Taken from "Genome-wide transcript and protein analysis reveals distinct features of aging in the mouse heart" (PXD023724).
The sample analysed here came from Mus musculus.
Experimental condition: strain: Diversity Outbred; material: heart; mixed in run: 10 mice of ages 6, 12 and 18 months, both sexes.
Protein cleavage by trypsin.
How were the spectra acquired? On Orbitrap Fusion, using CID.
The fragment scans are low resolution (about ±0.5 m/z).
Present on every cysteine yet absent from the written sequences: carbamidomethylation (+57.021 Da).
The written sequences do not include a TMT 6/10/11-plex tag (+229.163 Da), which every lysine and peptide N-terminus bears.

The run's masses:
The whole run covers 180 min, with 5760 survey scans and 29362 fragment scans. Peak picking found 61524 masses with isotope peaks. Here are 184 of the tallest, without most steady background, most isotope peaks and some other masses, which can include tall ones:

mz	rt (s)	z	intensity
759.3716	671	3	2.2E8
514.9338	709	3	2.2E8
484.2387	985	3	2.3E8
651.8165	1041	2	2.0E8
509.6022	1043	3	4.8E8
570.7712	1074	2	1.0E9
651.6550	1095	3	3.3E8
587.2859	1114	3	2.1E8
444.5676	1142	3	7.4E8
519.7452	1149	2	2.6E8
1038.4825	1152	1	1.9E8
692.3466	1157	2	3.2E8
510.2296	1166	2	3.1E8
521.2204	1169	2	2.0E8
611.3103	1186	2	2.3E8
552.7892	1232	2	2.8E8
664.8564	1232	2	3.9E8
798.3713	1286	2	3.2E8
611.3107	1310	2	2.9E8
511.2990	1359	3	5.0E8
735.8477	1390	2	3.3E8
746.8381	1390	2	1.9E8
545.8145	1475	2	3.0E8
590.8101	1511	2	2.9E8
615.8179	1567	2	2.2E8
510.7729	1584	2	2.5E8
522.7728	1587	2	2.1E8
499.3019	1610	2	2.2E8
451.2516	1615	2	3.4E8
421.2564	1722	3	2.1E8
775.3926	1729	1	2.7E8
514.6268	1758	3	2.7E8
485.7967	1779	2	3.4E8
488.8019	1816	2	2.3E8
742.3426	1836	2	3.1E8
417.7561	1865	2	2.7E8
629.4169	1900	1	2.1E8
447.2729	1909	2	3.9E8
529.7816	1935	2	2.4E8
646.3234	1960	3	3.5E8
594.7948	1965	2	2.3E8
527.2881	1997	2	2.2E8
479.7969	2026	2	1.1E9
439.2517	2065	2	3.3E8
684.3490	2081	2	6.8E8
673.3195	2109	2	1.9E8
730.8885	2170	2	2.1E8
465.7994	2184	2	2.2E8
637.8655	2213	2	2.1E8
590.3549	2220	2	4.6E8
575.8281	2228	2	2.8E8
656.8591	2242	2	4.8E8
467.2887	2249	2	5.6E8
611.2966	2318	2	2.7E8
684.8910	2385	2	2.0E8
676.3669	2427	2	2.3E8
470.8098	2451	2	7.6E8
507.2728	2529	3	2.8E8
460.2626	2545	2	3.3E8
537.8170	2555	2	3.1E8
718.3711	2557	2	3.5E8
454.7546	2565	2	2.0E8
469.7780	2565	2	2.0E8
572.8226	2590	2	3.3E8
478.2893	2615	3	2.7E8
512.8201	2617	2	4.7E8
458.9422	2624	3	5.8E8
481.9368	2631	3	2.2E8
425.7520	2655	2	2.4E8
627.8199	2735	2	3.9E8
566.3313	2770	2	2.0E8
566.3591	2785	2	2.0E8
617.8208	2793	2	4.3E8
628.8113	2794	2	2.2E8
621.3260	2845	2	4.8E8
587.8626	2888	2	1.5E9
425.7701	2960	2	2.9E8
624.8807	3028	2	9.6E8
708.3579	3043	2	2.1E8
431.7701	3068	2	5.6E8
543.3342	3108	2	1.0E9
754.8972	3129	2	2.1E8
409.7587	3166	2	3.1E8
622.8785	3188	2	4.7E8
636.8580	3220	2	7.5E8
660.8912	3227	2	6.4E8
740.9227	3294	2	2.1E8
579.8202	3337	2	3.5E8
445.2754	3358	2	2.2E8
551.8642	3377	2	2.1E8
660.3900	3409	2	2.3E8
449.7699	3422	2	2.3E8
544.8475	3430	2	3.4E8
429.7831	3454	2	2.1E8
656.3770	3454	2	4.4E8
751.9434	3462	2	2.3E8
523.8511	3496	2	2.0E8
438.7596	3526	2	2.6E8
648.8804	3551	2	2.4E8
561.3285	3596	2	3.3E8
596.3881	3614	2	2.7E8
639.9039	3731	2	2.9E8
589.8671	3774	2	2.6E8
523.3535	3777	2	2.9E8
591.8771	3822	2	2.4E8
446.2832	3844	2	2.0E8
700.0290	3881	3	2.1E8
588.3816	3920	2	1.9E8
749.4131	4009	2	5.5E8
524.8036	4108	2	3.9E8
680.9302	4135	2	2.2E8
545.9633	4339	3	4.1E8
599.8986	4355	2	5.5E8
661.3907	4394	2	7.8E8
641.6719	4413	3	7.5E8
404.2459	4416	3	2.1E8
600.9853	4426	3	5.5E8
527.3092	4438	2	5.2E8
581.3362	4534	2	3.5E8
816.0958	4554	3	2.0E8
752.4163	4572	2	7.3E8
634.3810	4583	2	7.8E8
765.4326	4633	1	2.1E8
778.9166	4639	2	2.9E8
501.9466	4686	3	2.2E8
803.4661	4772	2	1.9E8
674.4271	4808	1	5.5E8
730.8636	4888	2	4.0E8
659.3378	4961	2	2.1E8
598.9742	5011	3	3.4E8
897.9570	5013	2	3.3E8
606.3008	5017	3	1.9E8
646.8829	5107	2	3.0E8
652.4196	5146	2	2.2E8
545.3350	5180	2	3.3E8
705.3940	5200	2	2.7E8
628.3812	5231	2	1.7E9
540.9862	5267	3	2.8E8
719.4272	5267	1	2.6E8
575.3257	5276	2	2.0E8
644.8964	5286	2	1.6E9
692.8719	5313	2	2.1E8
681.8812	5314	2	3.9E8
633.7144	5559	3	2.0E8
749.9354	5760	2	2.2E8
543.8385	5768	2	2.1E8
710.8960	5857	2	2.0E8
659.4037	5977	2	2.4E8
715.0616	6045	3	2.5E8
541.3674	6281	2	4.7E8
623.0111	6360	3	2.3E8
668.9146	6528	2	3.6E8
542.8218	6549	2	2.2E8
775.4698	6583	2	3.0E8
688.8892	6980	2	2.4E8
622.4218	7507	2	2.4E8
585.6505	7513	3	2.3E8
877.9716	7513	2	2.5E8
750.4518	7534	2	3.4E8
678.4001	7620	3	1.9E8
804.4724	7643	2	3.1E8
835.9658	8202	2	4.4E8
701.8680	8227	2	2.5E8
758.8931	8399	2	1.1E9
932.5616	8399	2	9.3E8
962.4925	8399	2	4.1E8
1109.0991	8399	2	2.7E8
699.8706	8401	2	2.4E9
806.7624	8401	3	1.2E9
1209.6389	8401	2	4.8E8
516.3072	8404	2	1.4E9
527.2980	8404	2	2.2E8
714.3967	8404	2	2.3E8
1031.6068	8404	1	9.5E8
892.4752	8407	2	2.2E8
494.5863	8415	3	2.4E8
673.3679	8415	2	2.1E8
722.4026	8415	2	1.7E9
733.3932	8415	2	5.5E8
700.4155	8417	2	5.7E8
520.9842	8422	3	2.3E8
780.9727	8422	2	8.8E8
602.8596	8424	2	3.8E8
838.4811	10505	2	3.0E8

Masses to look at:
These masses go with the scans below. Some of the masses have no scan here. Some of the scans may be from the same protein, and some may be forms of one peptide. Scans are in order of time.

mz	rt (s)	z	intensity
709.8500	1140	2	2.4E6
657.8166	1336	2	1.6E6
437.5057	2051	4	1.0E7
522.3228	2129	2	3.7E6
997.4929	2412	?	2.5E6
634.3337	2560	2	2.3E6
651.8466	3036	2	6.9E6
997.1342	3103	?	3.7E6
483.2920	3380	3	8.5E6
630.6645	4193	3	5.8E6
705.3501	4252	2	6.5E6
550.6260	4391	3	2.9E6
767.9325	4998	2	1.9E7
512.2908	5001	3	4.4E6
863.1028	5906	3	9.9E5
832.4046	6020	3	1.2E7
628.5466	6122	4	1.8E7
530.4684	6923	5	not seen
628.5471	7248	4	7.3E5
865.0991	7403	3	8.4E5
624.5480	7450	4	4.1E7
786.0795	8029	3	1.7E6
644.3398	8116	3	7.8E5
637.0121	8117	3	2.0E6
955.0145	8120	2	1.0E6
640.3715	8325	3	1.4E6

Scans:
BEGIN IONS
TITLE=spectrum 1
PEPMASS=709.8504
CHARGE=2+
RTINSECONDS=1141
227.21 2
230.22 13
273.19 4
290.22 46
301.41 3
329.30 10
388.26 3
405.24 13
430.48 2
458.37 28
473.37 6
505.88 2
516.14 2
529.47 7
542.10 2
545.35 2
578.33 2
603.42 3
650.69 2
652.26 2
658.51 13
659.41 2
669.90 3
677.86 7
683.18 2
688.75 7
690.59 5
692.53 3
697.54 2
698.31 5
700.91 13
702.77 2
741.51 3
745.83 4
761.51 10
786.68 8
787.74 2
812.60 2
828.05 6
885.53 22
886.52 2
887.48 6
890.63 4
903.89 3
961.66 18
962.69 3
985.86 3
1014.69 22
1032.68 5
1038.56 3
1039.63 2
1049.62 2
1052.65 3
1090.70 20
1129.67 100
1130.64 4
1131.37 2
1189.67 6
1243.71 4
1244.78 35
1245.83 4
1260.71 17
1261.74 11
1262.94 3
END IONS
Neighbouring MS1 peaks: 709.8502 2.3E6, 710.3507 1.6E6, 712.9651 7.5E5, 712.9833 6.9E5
Best candidate: VEAEQVEDDR
Assignment confidence: 99%
Source protein: Puromycin-sensitive aminopeptidase (Npepps, Q11011)
Peak identities: 1129.67 -> b8, 290.22 -> y2, 1244.78 -> b9, 458.37 -> b2, 885.53 -> b6, 1014.69 -> b7, 1090.70 -> y9, 961.66 -> y8, 700.91 -> p-H2O(2+), 405.24 -> y3, 658.51 -> b4, 329.30 -> b1, 761.51 -> y6, 786.68 -> b5, 529.47 -> b3, 890.63 -> y7, 1130.64 -> b8 isotope, 273.19 -> y2-NH3, 1245.83 -> b9 isotope, 388.26 -> y3-NH3, 962.69 -> y8 isotope, 301.41 -> a1, 430.48 -> a2, 886.52 -> b6 isotope, 787.74 -> b5 isotope, 659.41 -> b4 isotope

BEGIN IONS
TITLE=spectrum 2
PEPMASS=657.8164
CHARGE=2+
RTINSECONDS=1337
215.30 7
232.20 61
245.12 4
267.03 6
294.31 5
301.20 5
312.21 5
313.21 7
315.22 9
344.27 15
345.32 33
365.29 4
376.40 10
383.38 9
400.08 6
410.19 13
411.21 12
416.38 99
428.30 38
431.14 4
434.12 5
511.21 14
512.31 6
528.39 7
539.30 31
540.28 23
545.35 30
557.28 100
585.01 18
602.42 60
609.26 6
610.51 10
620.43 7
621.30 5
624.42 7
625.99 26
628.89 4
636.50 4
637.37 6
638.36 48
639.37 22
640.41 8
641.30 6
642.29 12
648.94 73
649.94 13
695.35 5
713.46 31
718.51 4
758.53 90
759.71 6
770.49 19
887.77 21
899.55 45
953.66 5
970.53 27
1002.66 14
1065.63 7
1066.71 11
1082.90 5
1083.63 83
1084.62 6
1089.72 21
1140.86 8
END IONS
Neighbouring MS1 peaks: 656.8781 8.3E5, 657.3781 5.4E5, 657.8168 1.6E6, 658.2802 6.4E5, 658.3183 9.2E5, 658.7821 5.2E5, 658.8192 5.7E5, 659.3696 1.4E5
Best candidate: not identified

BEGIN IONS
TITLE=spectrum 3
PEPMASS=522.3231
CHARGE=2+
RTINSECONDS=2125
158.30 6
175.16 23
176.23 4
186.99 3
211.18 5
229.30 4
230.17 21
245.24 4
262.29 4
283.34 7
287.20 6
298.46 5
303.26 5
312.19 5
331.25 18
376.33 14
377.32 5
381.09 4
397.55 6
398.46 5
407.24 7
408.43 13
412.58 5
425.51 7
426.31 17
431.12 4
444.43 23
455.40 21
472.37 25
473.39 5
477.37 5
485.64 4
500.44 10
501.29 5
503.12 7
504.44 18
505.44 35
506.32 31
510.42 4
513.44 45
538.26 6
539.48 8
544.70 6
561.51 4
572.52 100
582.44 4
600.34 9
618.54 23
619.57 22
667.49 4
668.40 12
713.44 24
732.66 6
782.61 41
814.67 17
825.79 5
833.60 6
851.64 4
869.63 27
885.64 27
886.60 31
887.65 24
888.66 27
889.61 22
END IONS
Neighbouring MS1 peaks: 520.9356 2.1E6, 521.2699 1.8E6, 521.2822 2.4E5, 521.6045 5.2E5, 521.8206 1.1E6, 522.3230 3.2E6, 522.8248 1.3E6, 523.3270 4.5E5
Best candidate: TLQPLSR
Assignment confidence: 98%
Source protein: Pentatricopeptide repeat-containing protein 2, mitochondrial (Ptcd2, Q8R3K3)
Peak identities: 572.52 -> b3, 513.44 -> p-H2O(2+), 782.61 -> b5, 869.63 -> b6, 472.37 -> y4, 713.44 -> y6, 444.43 -> b2, 175.16 -> y1, 455.40 -> y4-NH3, 331.25 -> b1, 426.31 -> b2-H2O, 600.34 -> y5, 303.26 -> a1, 473.39 -> y4 isotope, 262.29 -> y2, 582.44 -> y5-H2O, 851.64 -> b6-H2O, 245.24 -> y2-NH3

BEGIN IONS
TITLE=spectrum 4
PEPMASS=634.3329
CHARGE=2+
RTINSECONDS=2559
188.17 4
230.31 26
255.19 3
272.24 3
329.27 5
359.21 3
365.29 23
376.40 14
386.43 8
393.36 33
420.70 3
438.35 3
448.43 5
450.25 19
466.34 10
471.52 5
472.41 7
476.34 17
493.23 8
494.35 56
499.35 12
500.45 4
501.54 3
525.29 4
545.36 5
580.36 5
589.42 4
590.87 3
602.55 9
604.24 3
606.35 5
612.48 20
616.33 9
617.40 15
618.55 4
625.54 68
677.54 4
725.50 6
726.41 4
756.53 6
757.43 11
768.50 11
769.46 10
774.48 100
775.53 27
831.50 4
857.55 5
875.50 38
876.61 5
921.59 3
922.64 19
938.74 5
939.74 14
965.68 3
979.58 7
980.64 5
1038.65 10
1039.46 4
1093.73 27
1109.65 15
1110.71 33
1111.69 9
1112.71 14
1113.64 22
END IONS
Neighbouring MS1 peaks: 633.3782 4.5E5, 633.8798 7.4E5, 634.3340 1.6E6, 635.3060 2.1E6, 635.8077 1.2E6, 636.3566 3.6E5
Best candidate: YTPPSFGNR
Assignment confidence: 99%
Source protein: Trans-2,3-enoyl-CoA reductase-like (Tecrl, Q8BFZ1)
Peak identities: 774.48 -> y7, 625.54 -> p-H2O(2+), 494.35 -> b2, 875.50 -> y8, 393.36 -> b1, 1093.73 -> b8, 775.53 -> b5, 365.29 -> a1, 922.64 -> b6, 476.34 -> b2-H2O or y4-NH3, 757.43 -> y7-NH3 or b5-H2O, 466.34 -> a2, 979.58 -> b7, 756.53 -> y7-H2O, 876.61 -> y8 isotope, 329.27 -> y3-NH3, 580.36 -> y5, 980.64 -> b7 isotope, 857.55 -> y8-H2O, 677.54 -> y6, 438.35 -> y8(2+), 272.24 -> y2-NH3

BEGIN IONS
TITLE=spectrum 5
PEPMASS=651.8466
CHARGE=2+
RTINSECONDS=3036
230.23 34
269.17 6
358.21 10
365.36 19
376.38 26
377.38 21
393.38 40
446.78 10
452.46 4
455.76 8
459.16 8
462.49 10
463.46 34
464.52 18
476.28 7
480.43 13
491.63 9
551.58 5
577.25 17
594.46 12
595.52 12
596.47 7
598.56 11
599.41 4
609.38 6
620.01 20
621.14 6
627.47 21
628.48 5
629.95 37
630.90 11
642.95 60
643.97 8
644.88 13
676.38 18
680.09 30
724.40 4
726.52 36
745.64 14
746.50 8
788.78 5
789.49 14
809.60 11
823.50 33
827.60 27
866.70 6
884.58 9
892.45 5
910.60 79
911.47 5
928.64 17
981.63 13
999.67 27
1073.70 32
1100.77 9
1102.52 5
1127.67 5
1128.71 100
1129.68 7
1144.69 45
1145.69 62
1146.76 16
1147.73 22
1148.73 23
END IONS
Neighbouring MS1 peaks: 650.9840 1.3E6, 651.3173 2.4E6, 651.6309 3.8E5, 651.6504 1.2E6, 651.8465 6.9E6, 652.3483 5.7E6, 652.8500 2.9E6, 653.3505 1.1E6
Best candidate: YSFVTTAER
Assignment confidence: 99%
Source protein: Actin, aortic smooth muscle (Acta2, P62737) (or a close relative)
Peak identities: 1128.71 -> b8, 910.60 -> y8, 642.95 -> p-H2O(2+), 393.38 -> b1, 726.52 -> b4, 823.50 -> y7, 999.67 -> b7, 827.60 -> b5, 627.47 -> b3, 365.36 -> a1, 676.38 -> y6, 928.64 -> b6, 981.63 -> b7-H2O, 480.43 -> b2, 809.60 -> b5-H2O, 462.49 -> b2-H2O, 358.21 -> y3-NH3, 455.76 -> y8(2+), 1129.68 -> b8 isotope, 476.28 -> y4, 609.38 -> b3-H2O, 892.45 -> y8-H2O, 911.47 -> y8 isotope, 628.48 -> b3 isotope, 452.46 -> a2

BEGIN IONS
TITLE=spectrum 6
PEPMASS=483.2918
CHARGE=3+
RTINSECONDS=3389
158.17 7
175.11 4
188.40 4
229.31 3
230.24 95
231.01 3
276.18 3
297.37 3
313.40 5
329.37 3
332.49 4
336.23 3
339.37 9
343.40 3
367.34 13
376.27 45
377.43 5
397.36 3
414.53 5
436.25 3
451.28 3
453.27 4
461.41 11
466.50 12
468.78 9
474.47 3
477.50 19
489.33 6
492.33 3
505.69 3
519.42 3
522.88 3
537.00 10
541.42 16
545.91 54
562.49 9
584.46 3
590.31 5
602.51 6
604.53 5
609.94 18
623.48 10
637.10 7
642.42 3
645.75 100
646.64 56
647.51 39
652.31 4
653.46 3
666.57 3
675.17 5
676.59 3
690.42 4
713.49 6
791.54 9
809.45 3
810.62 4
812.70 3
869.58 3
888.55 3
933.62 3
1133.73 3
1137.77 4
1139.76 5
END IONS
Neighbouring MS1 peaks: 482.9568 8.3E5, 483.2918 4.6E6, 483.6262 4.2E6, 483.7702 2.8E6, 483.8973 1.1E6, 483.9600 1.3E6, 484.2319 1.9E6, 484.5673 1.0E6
Best candidate: unknown

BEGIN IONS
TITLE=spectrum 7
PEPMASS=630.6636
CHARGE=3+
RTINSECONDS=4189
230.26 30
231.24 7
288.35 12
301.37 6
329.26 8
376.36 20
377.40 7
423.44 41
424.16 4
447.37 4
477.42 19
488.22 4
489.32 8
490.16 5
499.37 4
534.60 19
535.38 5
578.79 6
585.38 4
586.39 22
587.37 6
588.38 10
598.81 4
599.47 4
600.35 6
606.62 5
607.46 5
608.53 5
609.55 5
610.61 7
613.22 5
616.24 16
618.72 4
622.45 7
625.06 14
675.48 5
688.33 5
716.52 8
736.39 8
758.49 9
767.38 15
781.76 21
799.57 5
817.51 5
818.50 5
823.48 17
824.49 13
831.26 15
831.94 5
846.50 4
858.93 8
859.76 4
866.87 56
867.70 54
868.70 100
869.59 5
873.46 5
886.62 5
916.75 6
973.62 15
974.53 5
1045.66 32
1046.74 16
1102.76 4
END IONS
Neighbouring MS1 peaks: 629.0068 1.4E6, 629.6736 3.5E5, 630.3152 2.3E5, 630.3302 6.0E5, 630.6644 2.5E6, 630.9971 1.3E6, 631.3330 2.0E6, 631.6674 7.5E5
Best candidate: VCVQTVESGAMTK plus a sodium ion in place of a proton (+21.982 Da), site not determined
Assignment confidence: 90%
Source protein: Isocitrate dehydrogenase [NADP], mitochondrial (Idh2, P54071)
Peak identities: 781.76 -> y12(2+), 376.36 -> y1, 477.42 -> y2, 534.60 -> b7(2+), 823.48 -> y6, 625.06 -> p-H2O(3+), 588.38 -> b3, 736.39 -> y5, 489.32 -> b2, 716.52 -> b4, 329.26 -> b1, 377.40 -> y1 isotope, 301.37 -> a1, 817.51 -> b5, 608.53 -> y3

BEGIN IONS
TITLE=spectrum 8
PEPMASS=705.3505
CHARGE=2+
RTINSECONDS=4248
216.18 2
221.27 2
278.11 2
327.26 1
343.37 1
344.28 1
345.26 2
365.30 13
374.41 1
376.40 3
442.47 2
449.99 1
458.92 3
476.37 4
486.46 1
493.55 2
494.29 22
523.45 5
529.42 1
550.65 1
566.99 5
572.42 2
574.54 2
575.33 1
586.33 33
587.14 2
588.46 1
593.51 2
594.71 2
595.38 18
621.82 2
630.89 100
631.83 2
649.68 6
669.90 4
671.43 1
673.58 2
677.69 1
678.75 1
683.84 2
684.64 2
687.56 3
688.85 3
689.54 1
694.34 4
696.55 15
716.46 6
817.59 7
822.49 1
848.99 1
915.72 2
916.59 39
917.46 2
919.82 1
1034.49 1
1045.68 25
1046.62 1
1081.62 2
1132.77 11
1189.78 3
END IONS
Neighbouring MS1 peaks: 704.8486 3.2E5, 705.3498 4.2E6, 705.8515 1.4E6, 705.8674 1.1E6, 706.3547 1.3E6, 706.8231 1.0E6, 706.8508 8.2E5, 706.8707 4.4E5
Best candidate: VCVQTVESGAM
Assignment confidence: 99%
Source protein: Isocitrate dehydrogenase [NADP], mitochondrial (Idh2, P54071)
Peak identities: 916.59 -> b6, 1045.68 -> b7, 494.29 -> y5, 696.55 -> p-H2O(2+), 365.30 -> y4, 1132.77 -> b8, 817.59 -> b5, 716.46 -> b4, 476.37 -> y5-H2O, 694.34 -> y7, 1189.78 -> b9, 917.46 -> b6 isotope, 593.51 -> y6, 1046.62 -> b7 isotope

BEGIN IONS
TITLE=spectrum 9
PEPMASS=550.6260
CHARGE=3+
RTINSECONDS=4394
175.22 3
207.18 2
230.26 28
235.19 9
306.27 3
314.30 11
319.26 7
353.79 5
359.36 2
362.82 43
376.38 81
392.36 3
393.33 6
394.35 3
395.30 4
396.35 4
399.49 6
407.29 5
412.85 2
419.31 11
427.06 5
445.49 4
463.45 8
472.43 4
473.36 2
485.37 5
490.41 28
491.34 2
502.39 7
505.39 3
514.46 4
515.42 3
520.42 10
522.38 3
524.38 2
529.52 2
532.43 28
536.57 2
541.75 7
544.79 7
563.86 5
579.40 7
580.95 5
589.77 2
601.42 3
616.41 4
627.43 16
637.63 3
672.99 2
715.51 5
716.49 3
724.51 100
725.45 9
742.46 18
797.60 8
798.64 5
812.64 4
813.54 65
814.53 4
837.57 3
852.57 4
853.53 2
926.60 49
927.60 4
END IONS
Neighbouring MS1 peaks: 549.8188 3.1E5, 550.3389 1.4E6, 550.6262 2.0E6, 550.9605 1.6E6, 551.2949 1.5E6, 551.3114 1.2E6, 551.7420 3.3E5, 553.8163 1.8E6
Best candidate: YEGYALPHAIMR
Assignment confidence: 99%
Source protein: Actin, aortic smooth muscle (Acta2, P62737) (or a close relative)
Peak identities: 724.51 -> y6, 813.54 -> b5, 926.60 -> b6, 362.82 -> y6(2+), 490.41 -> y4, 742.46 -> b4, 627.43 -> y5, 314.30 -> y5(2+), 419.31 -> y3, 725.45 -> y6 isotope, 579.40 -> b3, 393.33 -> b1, 580.95 -> b8(2+), 814.53 -> b5 isotope, 927.60 -> b6 isotope, 616.41 -> b9(2+), 837.57 -> y7, 522.38 -> b2, 306.27 -> y2, 175.22 -> y1, 536.57 -> y9(2+), 672.99 -> b10(2+), 491.34 -> y4 isotope

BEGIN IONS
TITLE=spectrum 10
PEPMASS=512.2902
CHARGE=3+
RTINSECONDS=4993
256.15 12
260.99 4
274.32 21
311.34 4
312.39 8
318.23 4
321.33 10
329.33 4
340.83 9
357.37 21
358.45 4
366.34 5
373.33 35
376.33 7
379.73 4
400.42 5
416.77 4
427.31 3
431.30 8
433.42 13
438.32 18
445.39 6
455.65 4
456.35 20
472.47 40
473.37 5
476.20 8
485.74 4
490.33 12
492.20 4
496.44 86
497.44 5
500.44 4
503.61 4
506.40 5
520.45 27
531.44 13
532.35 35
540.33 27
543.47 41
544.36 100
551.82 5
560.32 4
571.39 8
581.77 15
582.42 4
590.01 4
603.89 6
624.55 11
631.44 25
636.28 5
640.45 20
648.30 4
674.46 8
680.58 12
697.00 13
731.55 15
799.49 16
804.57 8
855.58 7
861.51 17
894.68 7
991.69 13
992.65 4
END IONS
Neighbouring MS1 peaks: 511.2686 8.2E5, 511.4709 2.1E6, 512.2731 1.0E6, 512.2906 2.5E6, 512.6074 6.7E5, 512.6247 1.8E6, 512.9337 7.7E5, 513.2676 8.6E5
Best candidate: QSVPYGMAVVVR
Assignment confidence: 99%
Source protein: Junctophilin-2 (Jph2, Q9ET78)
Peak identities: 544.36 -> b3, 496.44 -> y9(2+), 543.47 -> y5, 472.47 -> y4, 373.33 -> y3, 532.35 -> b8(2+), 631.44 -> b10(2+), 274.32 -> y2, 861.51 -> b6, 581.77 -> b9(2+), 731.55 -> y7, 991.69 -> y9, 624.55 -> b4-NH3, 321.33 -> b4(2+), 431.30 -> b6(2+), 804.57 -> b5, 674.46 -> y6, 894.68 -> y8, 445.39 -> b2, 366.34 -> y7(2+), 473.37 -> y4 isotope, 427.31 -> b2-H2O

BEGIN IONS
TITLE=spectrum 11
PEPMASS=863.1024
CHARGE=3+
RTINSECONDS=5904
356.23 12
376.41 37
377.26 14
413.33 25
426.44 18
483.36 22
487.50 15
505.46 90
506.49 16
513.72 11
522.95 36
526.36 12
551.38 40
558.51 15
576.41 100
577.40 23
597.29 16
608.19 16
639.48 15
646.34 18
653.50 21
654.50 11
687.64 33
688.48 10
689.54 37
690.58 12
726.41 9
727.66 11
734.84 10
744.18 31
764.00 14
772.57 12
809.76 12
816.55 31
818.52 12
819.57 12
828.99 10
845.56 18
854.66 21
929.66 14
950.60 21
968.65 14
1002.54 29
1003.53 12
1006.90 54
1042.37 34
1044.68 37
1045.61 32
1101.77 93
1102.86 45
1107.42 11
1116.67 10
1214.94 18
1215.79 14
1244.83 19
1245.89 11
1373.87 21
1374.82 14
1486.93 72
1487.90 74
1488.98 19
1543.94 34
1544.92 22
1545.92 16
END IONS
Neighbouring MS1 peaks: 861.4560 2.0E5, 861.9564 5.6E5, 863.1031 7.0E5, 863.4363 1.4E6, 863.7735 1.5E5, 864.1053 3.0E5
Best candidate: M(ox)LYYGENQELGPEEIAEK
Assignment confidence: 99%
Source protein: Laminin subunit alpha-4 (Lama4, P97927)
Peak identities: 576.41 -> y3, 1101.77 -> y8, 505.46 -> y2, 1487.90 -> b10 isotope, 1486.93 -> b10, 1006.90 -> b15(2+), 1102.86 -> y8 isotope, 551.38 -> y8(2+), 376.41 -> y1, 1044.68 -> y7, 689.54 -> y4, 522.95 -> y7(2+), 1543.94 -> b11, 1042.37 -> b16(2+), 687.64 -> b9(2+), 744.18 -> b10(2+), 816.55 -> b4, 1002.54 -> b6, 577.40 -> y3 isotope, 1544.92 -> b11 isotope, 653.50 -> b3, 1373.87 -> b9, 1244.83 -> b8, 1214.94 -> y9, 845.56 -> a5, 506.49 -> y2 isotope, 608.19 -> y9(2+), 487.50 -> y2-H2O, 558.51 -> y3-H2O, 1215.79 -> y9 isotope, 929.66 -> y6-H2O, 1374.82 -> b9 isotope, 772.57 -> b11(2+), 818.52 -> y5, 1003.53 -> b6 isotope, 690.58 -> y4 isotope, 654.50 -> b3 isotope, 727.66 -> y11-H2O(2+), 1245.89 -> b8 isotope, 1116.67 -> b7

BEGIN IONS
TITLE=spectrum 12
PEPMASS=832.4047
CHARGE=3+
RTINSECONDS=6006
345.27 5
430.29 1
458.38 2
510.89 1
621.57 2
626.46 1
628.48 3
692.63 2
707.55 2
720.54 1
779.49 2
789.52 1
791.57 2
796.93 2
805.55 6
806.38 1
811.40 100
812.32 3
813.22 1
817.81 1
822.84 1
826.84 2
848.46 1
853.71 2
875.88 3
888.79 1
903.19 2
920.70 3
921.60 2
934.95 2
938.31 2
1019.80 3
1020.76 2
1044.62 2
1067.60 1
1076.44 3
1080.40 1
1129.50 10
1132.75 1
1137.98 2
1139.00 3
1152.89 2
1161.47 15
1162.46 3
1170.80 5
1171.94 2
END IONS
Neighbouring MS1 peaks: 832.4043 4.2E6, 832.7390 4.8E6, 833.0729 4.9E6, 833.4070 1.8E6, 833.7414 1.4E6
Best candidate: DLYANNVLSGGTTM(ox)YPGIADR and a sodium ion in place of a proton (+21.982 Da), position not fixed by the fragments
Assignment confidence: 30%
Also possible: DLYANNVLSGGTTMYP(ox)GIADR + a sodium ion in place of a proton (+21.982 Da) (site open), probability 10%
Localization is not certain.
Source protein: Actin, aortic smooth muscle (Acta2, P62737) (or a close relative), if the peptide is right
Peak identities (top candidate): 1161.47 -> b20(2+), 345.27 -> b1, 920.70 -> b6, 1076.44 -> y20(2+), 621.57 -> b3, 458.38 -> b2, 826.84 -> p-H2O(3+), 779.49 -> y15-H2O(2+), 1044.62 -> y9-NH3, 938.31 -> y18(2+), 921.60 -> b6 isotope

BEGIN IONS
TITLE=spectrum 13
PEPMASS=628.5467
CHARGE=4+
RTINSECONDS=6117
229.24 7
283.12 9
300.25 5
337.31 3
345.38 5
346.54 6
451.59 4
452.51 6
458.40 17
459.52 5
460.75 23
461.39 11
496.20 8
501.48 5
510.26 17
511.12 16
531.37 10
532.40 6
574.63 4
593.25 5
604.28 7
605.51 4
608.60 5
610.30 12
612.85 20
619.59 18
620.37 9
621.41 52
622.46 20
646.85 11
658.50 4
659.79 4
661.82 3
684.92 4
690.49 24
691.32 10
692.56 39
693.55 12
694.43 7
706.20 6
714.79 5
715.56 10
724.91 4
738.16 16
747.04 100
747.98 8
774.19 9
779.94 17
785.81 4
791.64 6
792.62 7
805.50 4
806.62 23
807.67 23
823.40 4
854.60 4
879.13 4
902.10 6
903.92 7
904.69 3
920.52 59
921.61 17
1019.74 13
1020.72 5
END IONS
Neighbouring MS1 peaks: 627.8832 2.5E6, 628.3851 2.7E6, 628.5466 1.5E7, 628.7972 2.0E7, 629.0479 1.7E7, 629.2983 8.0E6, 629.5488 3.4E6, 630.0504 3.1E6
Best candidate: unassigned

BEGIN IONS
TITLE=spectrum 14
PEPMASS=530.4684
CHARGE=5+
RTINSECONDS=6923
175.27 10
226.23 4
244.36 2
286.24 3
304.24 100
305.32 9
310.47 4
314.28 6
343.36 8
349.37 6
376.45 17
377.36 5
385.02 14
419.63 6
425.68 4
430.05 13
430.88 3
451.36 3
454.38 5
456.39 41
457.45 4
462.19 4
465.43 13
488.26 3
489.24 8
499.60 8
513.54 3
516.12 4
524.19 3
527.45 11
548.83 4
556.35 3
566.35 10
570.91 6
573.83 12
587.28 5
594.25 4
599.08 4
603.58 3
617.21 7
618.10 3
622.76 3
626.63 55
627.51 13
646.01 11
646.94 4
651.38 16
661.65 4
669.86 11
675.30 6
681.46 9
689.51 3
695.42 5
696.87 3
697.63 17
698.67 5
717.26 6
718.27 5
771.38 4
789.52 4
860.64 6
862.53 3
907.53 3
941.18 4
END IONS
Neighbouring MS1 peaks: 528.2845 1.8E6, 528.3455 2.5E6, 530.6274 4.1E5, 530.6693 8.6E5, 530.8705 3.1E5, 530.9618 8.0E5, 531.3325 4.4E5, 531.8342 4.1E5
Best candidate: LLAVAATAPPDAPNREEVFDER + a calcium ion in place of two protons (+37.947 Da) (site open)
Assignment confidence: 90%
Source protein: Vinculin (Vcl, Q64727)
Peak identities: 304.24 -> y2, 626.63 -> b4, 456.39 -> b2, 697.63 -> b5, 651.38 -> y17(3+), 385.02 -> b6(2+), 627.51 -> b4 isotope, 646.01 -> y10(2+), 527.45 -> b3, 566.35 -> y4, 175.27 -> y1, 681.46 -> y11(2+), 343.36 -> b1, 698.67 -> b5 isotope, 941.18 -> y16(2+), 457.45 -> b2 isotope, 286.24 -> y2-H2O

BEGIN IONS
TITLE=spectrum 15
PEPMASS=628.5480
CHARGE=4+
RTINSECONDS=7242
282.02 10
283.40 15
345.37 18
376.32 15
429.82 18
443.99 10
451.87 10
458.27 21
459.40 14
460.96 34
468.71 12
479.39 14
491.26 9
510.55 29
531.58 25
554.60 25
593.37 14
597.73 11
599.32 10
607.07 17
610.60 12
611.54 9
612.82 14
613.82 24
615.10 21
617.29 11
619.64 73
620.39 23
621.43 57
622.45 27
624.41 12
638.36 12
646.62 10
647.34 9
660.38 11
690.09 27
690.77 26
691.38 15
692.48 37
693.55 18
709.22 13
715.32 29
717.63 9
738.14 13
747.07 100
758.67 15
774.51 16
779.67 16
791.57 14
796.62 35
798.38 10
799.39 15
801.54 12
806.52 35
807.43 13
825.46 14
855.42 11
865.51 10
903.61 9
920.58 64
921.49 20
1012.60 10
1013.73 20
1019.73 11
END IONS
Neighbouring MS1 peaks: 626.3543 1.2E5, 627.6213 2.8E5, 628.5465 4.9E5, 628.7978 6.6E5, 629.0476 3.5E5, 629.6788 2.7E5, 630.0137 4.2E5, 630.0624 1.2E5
Best candidate: unknown

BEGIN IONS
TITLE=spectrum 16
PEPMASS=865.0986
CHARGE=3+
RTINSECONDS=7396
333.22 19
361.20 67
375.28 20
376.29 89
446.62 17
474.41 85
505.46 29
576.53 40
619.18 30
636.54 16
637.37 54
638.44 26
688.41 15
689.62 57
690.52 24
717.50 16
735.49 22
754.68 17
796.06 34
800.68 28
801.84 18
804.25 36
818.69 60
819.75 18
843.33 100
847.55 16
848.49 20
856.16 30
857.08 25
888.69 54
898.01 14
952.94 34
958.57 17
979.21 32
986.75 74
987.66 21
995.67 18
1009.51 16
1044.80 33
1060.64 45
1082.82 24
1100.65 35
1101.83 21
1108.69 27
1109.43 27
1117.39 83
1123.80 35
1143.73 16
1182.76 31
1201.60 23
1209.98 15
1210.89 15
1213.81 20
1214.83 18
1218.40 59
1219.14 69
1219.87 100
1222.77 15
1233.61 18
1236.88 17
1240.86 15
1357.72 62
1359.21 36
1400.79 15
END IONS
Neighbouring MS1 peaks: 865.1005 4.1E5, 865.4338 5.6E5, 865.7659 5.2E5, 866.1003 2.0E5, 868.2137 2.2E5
Best candidate: no peptide assigned

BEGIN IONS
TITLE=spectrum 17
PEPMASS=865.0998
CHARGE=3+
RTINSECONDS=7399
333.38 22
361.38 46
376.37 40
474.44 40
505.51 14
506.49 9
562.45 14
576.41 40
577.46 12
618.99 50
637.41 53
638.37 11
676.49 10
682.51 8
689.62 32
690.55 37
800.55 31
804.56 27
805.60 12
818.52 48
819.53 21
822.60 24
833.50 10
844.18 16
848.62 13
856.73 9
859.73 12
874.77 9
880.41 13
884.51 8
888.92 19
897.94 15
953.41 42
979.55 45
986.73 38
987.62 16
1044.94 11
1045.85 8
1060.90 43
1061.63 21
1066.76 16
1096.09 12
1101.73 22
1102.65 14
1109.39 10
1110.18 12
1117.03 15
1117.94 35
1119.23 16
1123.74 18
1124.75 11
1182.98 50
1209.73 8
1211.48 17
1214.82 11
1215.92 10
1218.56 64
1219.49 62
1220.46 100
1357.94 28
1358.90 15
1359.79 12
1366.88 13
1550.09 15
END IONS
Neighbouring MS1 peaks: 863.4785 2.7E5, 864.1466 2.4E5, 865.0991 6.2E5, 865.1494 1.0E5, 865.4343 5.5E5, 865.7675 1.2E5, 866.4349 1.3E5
Compared with scan 11, the neutral mass is about 5.99 Da heavier. Shared peaks include scan 11's y1, y2, y3, y4, y5, y8 and y9. Moved by the same mass, divided by the ion's charge: scan 11's b9(2+) to 690.55.
Best candidate: MLYYGENQELGPEEIAEK plus a sodium ion in place of a proton (+21.982 Da), site not determined
Assignment confidence: 90%
Source protein: Laminin subunit alpha-4 (Lama4, P97927)
Peak identities: 637.41 -> b3, 818.52 -> y5, 361.38 -> b1, 1060.90 -> y16(2+), 953.41 -> b14(2+), 576.41 -> y3, 376.37 -> y1, 474.44 -> b2, 986.73 -> b6, 690.55 -> b9(2+), 689.62 -> y4, 800.55 -> b4, 804.56 -> y12(2+), 333.38 -> a1, 1101.73 -> y8, 819.53 -> y5 isotope, 987.62 -> b6 isotope, 1117.03 -> y17(2+), 505.51 -> y2, 1102.65 -> y8 isotope, 577.46 -> y3 isotope, 638.37 -> b3 isotope, 1044.94 -> y7 or b16(2+), 1214.82 -> y9, 1215.92 -> y9 isotope

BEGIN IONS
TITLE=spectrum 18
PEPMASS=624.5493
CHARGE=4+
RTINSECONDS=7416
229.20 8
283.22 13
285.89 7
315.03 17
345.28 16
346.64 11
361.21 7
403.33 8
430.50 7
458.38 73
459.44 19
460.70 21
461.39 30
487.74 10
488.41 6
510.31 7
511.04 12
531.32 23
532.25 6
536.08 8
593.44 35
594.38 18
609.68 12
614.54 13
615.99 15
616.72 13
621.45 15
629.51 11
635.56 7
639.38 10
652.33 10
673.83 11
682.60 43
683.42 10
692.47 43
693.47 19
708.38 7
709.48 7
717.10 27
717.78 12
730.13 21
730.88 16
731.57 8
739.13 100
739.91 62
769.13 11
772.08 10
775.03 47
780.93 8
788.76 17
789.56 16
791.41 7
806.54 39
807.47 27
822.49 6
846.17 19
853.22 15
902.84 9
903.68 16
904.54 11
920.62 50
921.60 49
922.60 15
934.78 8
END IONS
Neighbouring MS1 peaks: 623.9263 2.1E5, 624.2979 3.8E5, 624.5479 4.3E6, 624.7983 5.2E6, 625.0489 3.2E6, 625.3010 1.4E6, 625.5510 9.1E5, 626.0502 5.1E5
Best candidate: no reliable match

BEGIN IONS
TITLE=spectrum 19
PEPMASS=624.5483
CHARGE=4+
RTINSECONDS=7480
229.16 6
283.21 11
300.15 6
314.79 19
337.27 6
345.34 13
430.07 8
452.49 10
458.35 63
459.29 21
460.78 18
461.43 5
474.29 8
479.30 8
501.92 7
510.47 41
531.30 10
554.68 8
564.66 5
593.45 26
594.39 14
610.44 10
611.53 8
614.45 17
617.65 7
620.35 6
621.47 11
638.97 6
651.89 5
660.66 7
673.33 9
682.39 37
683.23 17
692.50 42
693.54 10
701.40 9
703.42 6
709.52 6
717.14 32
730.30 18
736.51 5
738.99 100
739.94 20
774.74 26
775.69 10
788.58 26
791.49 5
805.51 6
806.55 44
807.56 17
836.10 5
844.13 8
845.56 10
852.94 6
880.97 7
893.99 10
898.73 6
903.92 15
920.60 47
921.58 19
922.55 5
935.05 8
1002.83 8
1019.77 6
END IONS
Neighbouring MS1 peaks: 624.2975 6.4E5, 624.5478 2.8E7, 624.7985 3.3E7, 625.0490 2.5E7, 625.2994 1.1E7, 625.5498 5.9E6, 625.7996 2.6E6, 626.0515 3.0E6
Best candidate: not identified

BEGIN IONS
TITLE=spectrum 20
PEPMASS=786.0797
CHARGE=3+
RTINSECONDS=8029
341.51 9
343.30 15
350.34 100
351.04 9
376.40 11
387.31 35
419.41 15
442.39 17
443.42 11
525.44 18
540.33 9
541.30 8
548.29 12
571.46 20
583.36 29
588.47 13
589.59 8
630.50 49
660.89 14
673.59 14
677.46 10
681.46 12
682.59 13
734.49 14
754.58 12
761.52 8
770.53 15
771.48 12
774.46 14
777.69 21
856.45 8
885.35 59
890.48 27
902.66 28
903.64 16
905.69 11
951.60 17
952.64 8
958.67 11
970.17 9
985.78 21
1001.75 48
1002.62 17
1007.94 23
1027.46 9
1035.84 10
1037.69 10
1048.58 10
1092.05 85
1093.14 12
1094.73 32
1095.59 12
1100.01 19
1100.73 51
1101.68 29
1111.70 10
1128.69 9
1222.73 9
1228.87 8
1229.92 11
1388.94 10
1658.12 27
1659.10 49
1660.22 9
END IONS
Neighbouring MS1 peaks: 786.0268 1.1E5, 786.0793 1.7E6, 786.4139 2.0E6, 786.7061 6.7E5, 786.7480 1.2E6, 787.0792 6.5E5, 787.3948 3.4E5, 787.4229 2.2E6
Best candidate: LVEW(diox)IVVQCGPDVGRPDR
Assignment confidence: 85%
Source protein: Transgelin (Tagln, P37804)
Peak identities: 350.34 -> y6(2+), 1092.05 -> b17(2+), 1100.73 -> b7, 1001.75 -> b6, 387.31 -> y3, 1101.68 -> b7 isotope, 583.36 -> y5-NH3, 902.66 -> b5, 1007.94 -> y17(2+), 985.78 -> b15(2+), 571.46 -> b3, 525.44 -> y4-H2O, 951.60 -> y9-NH3, 442.39 -> b2, 1002.62 -> b6 isotope, 903.64 -> b5 isotope, 343.30 -> b1, 681.46 -> y6-H2O, 1388.94 -> b9, 1128.69 -> y10, 761.52 -> a4, 1228.87 -> b8, 952.64 -> y9-NH3 isotope

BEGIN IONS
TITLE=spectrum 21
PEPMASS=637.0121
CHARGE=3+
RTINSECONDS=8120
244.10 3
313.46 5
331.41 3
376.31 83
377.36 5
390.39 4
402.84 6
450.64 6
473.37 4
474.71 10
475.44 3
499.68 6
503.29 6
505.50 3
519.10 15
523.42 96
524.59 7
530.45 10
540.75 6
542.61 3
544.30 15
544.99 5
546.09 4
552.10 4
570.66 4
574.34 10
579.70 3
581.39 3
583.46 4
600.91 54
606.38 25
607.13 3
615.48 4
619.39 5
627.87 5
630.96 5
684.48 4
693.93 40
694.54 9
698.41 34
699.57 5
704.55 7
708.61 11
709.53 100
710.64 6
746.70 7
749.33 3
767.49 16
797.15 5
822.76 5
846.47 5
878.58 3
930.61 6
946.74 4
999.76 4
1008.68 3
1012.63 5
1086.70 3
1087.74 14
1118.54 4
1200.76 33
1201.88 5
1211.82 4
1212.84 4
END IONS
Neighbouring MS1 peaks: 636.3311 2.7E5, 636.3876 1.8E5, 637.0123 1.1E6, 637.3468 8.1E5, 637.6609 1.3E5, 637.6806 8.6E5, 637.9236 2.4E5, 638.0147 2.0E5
Best candidate: EGNPAPEYIWFK
Assignment confidence: 99%
Source protein: Junctional adhesion molecule B (Jam2, Q9JI59)
Peak identities: 709.53 -> y3, 523.42 -> y2, 376.31 -> y1, 600.91 -> b9(2+), 693.93 -> b10(2+), 698.41 -> b5, 1200.76 -> b9, 606.38 -> y7(2+), 544.30 -> b8(2+), 1087.74 -> b8, 530.45 -> b3, 524.59 -> y2 isotope, 710.64 -> y3 isotope, 1201.88 -> b9 isotope, 377.36 -> y1 isotope, 699.57 -> b5 isotope, 822.76 -> y4, 1211.82 -> y7, 1212.84 -> y7 isotope

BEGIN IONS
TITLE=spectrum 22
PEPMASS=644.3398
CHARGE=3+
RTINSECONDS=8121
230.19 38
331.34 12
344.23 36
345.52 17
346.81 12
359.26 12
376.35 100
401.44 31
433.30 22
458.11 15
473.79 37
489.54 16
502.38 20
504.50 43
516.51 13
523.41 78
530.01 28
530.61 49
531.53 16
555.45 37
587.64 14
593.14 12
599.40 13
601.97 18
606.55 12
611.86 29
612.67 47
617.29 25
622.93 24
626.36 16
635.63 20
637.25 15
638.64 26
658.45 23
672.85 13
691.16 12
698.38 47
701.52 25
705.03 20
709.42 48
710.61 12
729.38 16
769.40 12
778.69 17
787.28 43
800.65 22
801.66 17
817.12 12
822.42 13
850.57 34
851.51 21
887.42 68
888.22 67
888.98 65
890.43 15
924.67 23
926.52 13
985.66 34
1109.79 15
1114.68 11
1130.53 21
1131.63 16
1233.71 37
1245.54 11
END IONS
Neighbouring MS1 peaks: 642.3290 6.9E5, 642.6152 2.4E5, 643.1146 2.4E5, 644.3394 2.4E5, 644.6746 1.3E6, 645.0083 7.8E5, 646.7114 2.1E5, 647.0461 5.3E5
Best candidate: not identified

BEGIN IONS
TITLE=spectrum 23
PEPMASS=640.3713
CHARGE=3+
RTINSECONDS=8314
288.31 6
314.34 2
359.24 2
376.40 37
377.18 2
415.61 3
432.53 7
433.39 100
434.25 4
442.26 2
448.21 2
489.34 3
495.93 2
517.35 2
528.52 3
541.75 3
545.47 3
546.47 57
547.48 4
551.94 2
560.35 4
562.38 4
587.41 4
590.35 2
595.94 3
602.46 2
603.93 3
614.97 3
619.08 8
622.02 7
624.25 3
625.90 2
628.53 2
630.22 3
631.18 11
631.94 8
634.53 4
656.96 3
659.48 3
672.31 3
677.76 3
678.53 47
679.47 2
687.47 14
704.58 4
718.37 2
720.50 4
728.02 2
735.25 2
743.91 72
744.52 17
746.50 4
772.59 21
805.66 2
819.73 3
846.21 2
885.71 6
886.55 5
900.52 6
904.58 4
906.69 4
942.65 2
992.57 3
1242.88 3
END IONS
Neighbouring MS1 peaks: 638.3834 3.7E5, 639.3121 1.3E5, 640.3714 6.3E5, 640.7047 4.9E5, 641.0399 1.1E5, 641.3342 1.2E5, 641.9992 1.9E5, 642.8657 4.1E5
Best candidate: ISLENVGCASLIGK
Assignment confidence: 99%
Source protein: Protein phosphatase Mn(2+)-dependent 1K (Ppm1k, Q8BXN7)
Peak identities: 433.39 -> y2, 743.91 -> b12(2+), 546.47 -> y3, 678.53 -> b11-H2O(2+), 376.40 -> y1, 772.59 -> b13(2+), 687.47 -> b11(2+), 631.18 -> b10(2+), 885.71 -> b6, 746.50 -> y5, 587.41 -> b9(2+), 547.48 -> y3 isotope, 434.25 -> y2 isotope, 659.48 -> y4, 489.34 -> y7(2+), 551.94 -> b8(2+), 942.65 -> b7

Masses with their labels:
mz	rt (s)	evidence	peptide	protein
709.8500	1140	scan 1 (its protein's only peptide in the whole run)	VEAEQVEDDR	Npepps (rests on one peptide)
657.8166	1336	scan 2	unknown	-
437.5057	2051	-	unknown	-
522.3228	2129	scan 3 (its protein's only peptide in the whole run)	TLQPLSR	Ptcd2 (rests on one peptide)
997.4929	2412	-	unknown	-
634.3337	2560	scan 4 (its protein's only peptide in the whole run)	YTPPSFGNR	Tecrl (rests on one peptide)
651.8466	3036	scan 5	YSFVTTAER	Acta2 (or a close relative)
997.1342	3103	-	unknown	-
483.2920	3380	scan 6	unknown	-
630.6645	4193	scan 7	VCVQTVESGAMTK plus a sodium ion in place of a proton (+21.982 Da), site not determined	Idh2
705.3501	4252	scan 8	VCVQTVESGAM	Idh2
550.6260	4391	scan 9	YEGYALPHAIMR	Acta2 (or a close relative)
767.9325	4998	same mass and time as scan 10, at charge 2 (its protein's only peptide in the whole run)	QSVPYGMAVVVR	Jph2 (rests on one peptide)
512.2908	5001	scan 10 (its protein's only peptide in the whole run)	QSVPYGMAVVVR	Jph2 (rests on one peptide)
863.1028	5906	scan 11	M(ox)LYYGENQELGPEEIAEK	Lama4
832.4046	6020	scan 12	DLYANNVLSGGTTM(ox)YPGIADR and a sodium ion in place of a proton (+21.982 Da), position not fixed by the fragments (only a guess)	Acta2 (or a close relative), if the peptide is right
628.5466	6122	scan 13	unknown	-
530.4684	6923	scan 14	LLAVAATAPPDAPNREEVFDER, carrying a calcium ion in place of two protons (+37.947 Da) at an undetermined site	Vcl
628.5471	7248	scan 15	unknown	-
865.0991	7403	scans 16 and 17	MLYYGENQELGPEEIAEK and a sodium ion in place of a proton (+21.982 Da), position not fixed by the fragments	Lama4
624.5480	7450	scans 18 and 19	unknown	-
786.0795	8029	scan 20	LVEW(diox)IVVQCGPDVGRPDR	Tagln
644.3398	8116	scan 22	unknown	-
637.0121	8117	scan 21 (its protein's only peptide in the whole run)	EGNPAPEYIWFK	Jam2 (rests on one peptide)
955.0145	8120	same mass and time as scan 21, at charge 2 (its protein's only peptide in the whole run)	EGNPAPEYIWFK	Jam2 (rests on one peptide)
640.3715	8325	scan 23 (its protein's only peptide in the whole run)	ISLENVGCASLIGK	Ppm1k (rests on one peptide)

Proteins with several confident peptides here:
- Scans 5 and 9: 2 peptides of Actin, aortic smooth muscle (Acta2, P62737). These scans cover residues 168-179 and 200-208 of its 377 residues. Each could also come from a close relative. Scan 12 may belong here too.
- Scans 7 and 8: 2 peptides of Isocitrate dehydrogenase [NADP], mitochondrial (Idh2, P54071). These scans cover residues 401-413 of its 452 residues.